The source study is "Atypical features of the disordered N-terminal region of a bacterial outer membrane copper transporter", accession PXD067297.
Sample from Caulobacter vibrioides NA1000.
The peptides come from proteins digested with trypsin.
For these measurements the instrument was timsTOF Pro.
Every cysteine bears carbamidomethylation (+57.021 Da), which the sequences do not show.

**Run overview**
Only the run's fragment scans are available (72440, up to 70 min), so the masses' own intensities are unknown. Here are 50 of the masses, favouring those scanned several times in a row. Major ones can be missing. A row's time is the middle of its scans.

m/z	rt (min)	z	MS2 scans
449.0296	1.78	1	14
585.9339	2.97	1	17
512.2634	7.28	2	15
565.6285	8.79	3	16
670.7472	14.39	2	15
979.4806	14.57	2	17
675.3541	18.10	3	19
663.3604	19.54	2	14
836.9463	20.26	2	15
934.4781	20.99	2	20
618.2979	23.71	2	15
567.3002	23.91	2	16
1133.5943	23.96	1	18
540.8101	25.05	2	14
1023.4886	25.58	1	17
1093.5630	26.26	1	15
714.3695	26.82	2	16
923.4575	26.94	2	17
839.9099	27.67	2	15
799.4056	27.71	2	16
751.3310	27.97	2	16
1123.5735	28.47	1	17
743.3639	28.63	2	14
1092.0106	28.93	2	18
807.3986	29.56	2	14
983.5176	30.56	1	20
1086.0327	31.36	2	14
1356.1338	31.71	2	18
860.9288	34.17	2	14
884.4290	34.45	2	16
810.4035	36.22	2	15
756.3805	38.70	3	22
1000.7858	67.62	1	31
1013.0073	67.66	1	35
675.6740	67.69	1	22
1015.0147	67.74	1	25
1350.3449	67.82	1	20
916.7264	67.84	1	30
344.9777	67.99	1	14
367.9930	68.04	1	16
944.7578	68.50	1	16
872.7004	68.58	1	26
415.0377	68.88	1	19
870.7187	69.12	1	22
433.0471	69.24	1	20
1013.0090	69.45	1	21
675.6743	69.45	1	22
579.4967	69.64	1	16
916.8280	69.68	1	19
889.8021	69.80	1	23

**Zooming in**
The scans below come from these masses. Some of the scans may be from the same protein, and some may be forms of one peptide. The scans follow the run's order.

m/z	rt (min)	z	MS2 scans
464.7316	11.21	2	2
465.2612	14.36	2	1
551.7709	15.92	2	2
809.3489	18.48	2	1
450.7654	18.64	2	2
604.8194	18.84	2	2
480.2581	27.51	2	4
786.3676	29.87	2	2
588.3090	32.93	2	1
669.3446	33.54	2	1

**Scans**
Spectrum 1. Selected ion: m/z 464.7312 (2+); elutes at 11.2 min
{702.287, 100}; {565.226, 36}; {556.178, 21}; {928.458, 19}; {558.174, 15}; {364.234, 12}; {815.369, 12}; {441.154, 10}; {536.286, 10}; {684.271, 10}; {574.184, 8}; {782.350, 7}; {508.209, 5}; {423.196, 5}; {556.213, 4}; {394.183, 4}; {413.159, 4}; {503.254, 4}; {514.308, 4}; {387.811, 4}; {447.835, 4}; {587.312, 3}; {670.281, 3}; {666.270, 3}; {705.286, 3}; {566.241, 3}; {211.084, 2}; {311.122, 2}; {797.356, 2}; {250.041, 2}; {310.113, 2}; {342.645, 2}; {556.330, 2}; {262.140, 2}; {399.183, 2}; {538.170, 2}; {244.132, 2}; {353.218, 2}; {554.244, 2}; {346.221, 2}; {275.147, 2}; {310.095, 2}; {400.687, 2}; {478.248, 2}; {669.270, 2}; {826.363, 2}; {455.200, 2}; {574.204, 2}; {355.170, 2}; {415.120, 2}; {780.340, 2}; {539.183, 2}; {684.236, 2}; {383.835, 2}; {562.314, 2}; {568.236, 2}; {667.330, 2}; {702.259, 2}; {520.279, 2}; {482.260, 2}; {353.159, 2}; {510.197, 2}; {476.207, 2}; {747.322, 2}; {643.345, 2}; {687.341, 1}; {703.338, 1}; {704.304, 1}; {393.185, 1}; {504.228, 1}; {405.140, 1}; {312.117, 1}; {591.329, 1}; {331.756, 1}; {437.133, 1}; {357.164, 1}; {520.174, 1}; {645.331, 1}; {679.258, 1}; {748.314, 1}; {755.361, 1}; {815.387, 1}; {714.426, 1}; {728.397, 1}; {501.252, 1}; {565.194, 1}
Interpreted peaks:
mz,ion
262.140,y(2)
393.185,y(3)
508.209,y(4)
565.226,y(5)
702.287,y(6)
815.369,y(7)
364.234,b(3)
536.286,b(5)
667.330,b(6)
782.350,b(7)
244.132,y(2)-H2O
684.271,y(6)-H2O
342.645,y(6)-H2O(2+)
797.356,y(7)-H2O
399.183,y(7)-H2O(2+)
346.221,b(3)-H2O
928.458,precursor
310.113,int HGD
423.196,int LHGD
441.154,int HGDM
Proposed peptide: LLHGDMDK
How sure: 0.99
Next best: none close
Protein: 1-(5-phosphoribosyl)-5-[(5-phosphoribosylamino)methylideneamino] imidazole-4-carboxamide isomerase (hisA, Q9A230)

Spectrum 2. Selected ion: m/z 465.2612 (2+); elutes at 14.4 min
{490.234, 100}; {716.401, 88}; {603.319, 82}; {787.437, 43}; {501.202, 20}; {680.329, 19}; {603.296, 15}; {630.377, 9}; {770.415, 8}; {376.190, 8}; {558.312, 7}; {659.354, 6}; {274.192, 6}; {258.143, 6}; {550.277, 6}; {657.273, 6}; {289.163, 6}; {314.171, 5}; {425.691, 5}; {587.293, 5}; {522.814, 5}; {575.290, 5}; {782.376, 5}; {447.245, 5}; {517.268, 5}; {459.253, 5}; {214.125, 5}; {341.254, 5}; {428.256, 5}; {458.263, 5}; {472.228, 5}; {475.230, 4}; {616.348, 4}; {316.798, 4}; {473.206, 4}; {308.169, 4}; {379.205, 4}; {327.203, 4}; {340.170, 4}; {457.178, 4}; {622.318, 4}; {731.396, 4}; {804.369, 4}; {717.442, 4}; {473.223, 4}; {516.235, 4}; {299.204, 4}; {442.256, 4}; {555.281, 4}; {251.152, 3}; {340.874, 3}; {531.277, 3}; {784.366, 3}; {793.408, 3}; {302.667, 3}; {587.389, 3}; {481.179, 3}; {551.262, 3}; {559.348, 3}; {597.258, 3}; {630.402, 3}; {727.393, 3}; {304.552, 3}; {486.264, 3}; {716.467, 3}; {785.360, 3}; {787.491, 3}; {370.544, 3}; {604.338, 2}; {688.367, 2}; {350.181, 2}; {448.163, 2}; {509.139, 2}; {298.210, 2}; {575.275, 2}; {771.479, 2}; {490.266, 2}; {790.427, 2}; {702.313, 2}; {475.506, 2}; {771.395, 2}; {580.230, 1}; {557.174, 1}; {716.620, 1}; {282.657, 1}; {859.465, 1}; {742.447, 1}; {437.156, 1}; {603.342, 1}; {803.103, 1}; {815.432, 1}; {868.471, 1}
Interpreted peaks:
mz,ion
289.163,y(2)
376.190,y(3)
490.234,y(4)
603.319,y(5)
716.401,y(6)
787.437,y(7)
327.203,b(4)
472.228,y(4)-H2O
473.206,y(4)-NH3
770.415,y(7)-NH3
299.204,a(4)
298.210,int ALI
Proposed peptide: AAALINSNR
How sure: 0.99
Next best: none close
Protein: UrcA family protein (CCNA_02728, A0A0H3CAK2)

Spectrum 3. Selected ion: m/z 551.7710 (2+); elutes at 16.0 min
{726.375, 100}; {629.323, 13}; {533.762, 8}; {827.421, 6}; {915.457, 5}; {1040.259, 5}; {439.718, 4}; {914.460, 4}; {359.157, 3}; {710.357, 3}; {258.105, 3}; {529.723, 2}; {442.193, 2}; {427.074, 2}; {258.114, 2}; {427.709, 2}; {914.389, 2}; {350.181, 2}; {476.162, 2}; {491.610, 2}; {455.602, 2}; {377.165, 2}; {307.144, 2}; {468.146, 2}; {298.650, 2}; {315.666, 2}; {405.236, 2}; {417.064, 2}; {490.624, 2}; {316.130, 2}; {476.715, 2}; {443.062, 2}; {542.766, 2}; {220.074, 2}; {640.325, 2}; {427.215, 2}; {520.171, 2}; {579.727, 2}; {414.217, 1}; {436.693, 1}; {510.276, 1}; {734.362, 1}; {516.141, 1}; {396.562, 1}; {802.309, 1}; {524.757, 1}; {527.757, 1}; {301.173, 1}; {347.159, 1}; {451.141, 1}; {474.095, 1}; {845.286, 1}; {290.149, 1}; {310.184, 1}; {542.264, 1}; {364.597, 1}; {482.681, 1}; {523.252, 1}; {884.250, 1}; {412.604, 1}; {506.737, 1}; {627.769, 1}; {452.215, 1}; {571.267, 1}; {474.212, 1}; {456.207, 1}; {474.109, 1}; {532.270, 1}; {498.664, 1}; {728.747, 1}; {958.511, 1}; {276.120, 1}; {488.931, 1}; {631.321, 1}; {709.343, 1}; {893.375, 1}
Interpreted peaks:
mz,ion
532.270,y(4)
629.323,y(5)
726.375,y(6)
827.421,y(7)
414.217,y(7)(2+)
914.460,y(8)
276.120,b(3)
377.165,b(4)
474.212,b(5)
571.267,b(6)
709.343,y(6)-NH3
258.105,b(3)-H2O
359.157,b(4)-H2O
456.207,b(5)-H2O
542.766,precursor-H2O(2+)
Proposed peptide: TSSTPPEDRI
How sure: 0.99
Next best: none close
Protein: DUF599 domain-containing protein (CCNA_01070, A0A0H3C5G8)

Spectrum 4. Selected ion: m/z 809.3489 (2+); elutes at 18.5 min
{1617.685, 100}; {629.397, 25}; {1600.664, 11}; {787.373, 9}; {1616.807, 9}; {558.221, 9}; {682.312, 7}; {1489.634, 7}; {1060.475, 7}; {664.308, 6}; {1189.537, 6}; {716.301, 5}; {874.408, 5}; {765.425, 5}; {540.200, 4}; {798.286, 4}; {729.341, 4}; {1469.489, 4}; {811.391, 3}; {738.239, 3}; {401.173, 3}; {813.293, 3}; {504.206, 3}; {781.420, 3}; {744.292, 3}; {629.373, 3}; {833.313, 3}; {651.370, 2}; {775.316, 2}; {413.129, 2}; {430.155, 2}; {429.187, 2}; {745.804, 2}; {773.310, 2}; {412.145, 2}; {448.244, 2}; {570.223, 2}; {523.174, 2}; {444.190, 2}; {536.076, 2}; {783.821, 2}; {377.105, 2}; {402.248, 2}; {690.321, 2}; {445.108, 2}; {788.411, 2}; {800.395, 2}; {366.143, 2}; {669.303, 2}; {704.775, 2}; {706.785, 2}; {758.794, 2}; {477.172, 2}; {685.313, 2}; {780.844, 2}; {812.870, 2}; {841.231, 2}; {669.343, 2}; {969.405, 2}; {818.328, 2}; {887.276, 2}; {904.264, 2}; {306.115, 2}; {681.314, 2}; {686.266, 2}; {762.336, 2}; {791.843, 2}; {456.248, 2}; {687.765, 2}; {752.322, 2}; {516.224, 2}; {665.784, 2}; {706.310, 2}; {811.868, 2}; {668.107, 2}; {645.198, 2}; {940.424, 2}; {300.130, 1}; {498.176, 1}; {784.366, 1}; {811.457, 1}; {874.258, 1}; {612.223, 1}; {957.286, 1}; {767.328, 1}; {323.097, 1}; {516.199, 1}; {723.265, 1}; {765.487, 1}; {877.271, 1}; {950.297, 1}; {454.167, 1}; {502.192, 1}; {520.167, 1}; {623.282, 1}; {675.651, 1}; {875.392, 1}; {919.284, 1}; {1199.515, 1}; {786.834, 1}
Interpreted peaks:
mz,ion
690.321,y(5)
787.373,y(6)
874.408,y(7)
1060.475,y(8)
1189.537,y(9)
1489.634,y(12)
780.844,y(13)(2+)
300.130,b(4)
558.221,b(6)
744.292,b(7)
429.187,y(7)-NH3(2+)
412.145,b(5)-NH3
540.200,b(6)-H2O
716.301,a(7)
1617.685,precursor
Proposed peptide: GANGEEWSPENYHK
How sure: 0.99
Next best: none close
Protein: Penicillin-binding protein 1A (pbpY, A0A0H3C958)

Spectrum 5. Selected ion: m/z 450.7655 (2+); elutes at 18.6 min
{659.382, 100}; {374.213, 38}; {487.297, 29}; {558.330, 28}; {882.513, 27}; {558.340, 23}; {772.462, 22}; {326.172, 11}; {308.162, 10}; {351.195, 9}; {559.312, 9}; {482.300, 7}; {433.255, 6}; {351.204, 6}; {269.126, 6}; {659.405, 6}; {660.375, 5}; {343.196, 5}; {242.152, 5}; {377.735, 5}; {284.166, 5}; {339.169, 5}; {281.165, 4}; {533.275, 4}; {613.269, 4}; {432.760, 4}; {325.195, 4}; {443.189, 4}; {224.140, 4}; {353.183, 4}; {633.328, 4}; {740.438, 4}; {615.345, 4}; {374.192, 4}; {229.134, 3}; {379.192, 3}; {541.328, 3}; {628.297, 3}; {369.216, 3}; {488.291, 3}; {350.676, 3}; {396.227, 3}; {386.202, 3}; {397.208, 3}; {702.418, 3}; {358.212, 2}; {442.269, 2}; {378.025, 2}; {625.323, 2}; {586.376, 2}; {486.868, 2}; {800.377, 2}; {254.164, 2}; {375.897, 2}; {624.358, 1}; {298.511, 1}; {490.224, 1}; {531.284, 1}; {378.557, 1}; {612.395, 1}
Interpreted peaks:
mz,ion
374.213,y(4)
487.297,y(5)
659.382,y(7)
772.462,y(8)
242.152,b(2)
343.196,b(3)
377.735,y(8)-H2O(2+)
224.140,b(2)-H2O
326.172,b(3)-NH3
396.227,b(4)-H2O
397.208,b(4)-NH3
Proposed peptide: QLTAIAGAR
How sure: 0.99
Next best: none close
Protein: UrcA family protein (CCNA_02728, A0A0H3CAK2)

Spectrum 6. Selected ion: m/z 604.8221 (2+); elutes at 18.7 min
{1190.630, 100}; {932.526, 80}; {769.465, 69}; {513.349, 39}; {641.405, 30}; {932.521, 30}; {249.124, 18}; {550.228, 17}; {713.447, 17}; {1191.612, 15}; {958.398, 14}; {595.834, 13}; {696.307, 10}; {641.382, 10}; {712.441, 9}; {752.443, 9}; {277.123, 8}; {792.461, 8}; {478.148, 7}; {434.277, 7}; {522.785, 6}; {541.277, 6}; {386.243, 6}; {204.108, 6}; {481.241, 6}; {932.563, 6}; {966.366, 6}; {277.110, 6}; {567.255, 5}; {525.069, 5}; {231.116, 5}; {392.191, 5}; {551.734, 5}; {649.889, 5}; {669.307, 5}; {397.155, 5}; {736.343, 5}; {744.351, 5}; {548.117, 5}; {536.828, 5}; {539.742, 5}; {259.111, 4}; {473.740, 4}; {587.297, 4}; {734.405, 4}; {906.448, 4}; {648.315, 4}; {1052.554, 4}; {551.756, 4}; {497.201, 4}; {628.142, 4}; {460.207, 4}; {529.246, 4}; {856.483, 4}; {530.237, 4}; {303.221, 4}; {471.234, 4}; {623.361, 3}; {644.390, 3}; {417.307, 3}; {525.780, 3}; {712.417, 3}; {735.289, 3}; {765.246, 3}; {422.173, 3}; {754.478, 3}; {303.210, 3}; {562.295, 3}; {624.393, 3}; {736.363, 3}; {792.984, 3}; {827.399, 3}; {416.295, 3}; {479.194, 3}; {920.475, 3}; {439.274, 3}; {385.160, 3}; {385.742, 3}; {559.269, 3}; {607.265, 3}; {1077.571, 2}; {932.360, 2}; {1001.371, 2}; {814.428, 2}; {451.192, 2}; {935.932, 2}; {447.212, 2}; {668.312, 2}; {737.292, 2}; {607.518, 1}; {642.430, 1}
Interpreted peaks:
mz,ion
303.210,y(2)
416.295,y(3)
513.349,y(4)
641.405,y(5)
712.441,y(6)
769.465,y(7)
932.526,y(8)
277.123,b(2)
497.201,b(4)
696.307,b(6)
906.448,b(8)
624.393,y(5)-NH3
752.443,y(7)-NH3
259.111,b(2)-H2O
422.173,b(3)-H2O
479.194,b(4)-H2O
550.228,b(5)-H2O
249.124,a(2)
Proposed peptide: EFYGAQPLRK
How sure: 0.99
Next best: none close
Protein: Penicillin-binding protein 1A (pbpY, A0A0H3C958)

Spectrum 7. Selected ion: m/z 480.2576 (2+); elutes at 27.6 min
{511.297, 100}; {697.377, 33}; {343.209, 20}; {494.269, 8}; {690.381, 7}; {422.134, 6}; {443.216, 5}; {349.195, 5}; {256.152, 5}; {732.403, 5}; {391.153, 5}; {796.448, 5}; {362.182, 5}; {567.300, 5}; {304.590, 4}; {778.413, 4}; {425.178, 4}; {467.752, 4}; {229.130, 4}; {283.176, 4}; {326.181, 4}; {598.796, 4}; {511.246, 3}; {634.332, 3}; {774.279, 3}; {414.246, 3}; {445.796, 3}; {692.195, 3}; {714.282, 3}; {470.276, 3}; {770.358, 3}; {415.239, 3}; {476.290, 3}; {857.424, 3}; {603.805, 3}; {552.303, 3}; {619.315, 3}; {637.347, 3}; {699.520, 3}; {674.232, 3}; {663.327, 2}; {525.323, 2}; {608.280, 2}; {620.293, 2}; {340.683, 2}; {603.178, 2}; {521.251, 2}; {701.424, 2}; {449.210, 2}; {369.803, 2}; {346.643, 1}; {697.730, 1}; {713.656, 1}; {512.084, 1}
Interpreted peaks:
mz,ion
343.209,y(3)
414.246,y(4)
511.297,y(5)
256.152,y(5)(2+)
697.377,y(6)
349.195,y(6)(2+)
796.448,y(7)
229.130,y(2)-NH3
326.181,y(3)-NH3
494.269,y(5)-NH3
340.683,y(6)-NH3(2+)
Proposed peptide: YVWPAPAR
How sure: 0.99
Next best: none close
Protein: Phosphatidylglycerophosphate synthase (CCNA_01217, A0A0H3C8X4)

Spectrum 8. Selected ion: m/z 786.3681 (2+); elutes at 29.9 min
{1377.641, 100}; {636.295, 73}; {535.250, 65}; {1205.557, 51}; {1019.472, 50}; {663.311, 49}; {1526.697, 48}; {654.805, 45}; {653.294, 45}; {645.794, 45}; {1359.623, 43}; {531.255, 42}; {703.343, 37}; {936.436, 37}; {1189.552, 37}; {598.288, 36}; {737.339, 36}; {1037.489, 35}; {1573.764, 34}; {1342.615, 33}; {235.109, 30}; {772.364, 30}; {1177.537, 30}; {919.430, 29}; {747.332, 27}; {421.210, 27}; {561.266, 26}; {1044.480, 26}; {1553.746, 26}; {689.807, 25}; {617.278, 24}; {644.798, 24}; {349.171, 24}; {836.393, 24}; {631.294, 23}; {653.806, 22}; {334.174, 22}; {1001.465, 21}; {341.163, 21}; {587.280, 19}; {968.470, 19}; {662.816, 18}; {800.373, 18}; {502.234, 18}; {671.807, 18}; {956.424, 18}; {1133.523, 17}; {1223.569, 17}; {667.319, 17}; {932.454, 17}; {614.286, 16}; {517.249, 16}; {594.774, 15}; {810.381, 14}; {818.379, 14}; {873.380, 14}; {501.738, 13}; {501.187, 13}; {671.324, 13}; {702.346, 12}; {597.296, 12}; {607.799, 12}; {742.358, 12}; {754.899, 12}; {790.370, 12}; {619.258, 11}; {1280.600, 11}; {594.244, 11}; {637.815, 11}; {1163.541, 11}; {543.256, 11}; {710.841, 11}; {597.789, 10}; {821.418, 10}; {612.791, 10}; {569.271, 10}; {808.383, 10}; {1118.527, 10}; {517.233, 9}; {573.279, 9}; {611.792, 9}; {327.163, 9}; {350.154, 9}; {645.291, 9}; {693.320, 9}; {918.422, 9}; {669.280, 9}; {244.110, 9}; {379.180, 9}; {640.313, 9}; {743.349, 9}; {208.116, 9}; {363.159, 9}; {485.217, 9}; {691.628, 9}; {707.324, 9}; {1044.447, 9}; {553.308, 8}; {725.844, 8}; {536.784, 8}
Interpreted peaks: no assignments
Proposed peptide: unknown

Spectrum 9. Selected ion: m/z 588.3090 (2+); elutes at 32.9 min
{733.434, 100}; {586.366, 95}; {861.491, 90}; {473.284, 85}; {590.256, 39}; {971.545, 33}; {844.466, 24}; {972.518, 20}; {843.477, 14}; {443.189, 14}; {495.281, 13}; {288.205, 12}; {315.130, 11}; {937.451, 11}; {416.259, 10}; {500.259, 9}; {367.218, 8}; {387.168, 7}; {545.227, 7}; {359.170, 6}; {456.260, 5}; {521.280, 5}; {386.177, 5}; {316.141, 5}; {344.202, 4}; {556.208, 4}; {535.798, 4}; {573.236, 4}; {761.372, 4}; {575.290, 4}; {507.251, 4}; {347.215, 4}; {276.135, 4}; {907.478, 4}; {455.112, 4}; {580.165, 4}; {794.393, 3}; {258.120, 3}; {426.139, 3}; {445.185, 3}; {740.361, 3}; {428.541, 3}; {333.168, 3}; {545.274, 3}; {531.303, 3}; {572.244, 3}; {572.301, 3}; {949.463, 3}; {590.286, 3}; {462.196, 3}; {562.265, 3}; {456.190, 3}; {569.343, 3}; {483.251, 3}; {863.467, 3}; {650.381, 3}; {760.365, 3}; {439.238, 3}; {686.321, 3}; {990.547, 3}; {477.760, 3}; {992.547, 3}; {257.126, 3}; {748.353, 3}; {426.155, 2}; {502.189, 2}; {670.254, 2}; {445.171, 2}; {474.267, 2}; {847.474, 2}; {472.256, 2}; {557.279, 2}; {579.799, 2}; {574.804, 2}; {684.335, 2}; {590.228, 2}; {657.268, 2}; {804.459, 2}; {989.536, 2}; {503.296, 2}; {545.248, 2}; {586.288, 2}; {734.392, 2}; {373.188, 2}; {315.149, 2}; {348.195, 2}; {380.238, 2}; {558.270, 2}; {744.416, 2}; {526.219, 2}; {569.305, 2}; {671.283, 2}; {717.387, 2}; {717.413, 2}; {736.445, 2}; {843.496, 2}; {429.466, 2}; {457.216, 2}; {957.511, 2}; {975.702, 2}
Interpreted peaks:
mz,ion
288.205,y(2)
416.259,y(3)
473.284,y(4)
586.366,y(5)
733.434,y(6)
367.218,y(6)(2+)
861.491,y(7)
989.536,y(8)
495.281,y(8)(2+)
315.130,b(3)
443.189,b(4)
590.256,b(5)
760.365,b(7)
456.260,y(4)-NH3
569.343,y(5)-NH3
844.466,y(7)-NH3
972.518,y(8)-NH3
426.155,b(4)-NH3
572.244,b(5)-H2O
573.236,b(5)-NH3
686.321,b(6)-NH3
562.265,a(5)
579.799,precursor-NH3(2+)
257.126,int QQ
276.135,int QF
990.547,y(8)+i
Proposed peptide: DAQQFIGQLR
How sure: 0.99
Next best: none close
Protein: Peptidase inhibitor, I78 family (CCNA_01765, A0A0H3CA92)

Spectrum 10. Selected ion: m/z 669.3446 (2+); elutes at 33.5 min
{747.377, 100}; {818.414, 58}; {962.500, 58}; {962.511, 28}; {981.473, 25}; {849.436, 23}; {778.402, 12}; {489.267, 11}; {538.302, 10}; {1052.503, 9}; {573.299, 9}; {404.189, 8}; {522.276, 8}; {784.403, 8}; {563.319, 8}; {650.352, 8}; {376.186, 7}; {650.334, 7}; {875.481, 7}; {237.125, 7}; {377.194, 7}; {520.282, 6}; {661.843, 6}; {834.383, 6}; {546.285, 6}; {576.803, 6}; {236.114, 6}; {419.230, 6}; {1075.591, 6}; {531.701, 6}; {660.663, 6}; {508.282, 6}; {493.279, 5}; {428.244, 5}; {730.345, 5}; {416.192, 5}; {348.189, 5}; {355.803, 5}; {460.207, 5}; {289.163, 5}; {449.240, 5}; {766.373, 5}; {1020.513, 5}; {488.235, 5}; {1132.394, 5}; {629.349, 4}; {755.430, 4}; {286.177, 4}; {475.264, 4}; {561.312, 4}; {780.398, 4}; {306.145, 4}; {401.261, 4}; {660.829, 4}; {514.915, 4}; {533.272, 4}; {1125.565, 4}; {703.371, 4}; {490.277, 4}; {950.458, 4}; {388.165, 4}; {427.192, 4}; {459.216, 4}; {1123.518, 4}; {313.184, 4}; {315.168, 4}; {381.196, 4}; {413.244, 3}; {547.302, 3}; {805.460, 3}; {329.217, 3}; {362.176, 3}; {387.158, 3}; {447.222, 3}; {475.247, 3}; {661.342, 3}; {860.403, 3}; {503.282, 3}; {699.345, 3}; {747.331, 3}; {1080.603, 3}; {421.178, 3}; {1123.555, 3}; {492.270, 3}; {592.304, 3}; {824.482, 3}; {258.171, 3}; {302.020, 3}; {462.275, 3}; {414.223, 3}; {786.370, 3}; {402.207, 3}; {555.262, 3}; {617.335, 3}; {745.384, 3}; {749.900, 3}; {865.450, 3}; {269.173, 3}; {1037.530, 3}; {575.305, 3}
Interpreted peaks:
mz,ion
289.163,y(3)
404.189,y(4)
650.334,y(6)
747.377,y(7)
818.414,y(8)
981.473,y(9)
1052.503,y(10)
1123.555,y(11)
286.177,b(3)
520.282,b(5)
387.158,y(4)-NH3
730.345,y(7)-NH3
573.299,b(6)-H2O
660.829,precursor-NH3(2+)
306.145,int AAY
Proposed peptide: LTAAYAPFVN[+0.9840]GGR
How sure: 0.99
Next best: none close
Protein: Penicillin-binding protein 1A (pbpY, A0A0H3C958)

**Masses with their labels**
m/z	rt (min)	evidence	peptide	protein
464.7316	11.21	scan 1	LLHGDMDK	hisA
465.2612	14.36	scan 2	AAALINSNR	UrcA family protein (A0A0H3CAK2)
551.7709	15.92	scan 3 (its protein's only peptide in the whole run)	TSSTPPEDRI	DUF599 domain-containing protein (A0A0H3C5G8) (rests on one peptide)
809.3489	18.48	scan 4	GANGEEWSPENYHK	pbpY
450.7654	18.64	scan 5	QLTAIAGAR	UrcA family protein (A0A0H3CAK2)
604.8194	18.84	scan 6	EFYGAQPLRK	pbpY
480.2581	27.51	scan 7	YVWPAPAR	Phosphatidylglycerophosphate synthase (A0A0H3C8X4)
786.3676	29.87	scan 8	no label	-
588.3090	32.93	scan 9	DAQQFIGQLR	Peptidase inhibitor, I78 family (A0A0H3CA92)
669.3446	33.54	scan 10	LTAAYAPFVN[+0.9840]GGR	pbpY

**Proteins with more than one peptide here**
- Scans 2 and 5: 2 peptides of UrcA family protein (CCNA_02728, A0A0H3CAK2). These scans cover residues 45-53 and 65-73 of its 101 residues.
- Scans 4, 6 and 10: 3 peptides of Penicillin-binding protein 1A (pbpY, A0A0H3C958). These scans cover residues 487-510 and 563-575 of its 789 residues.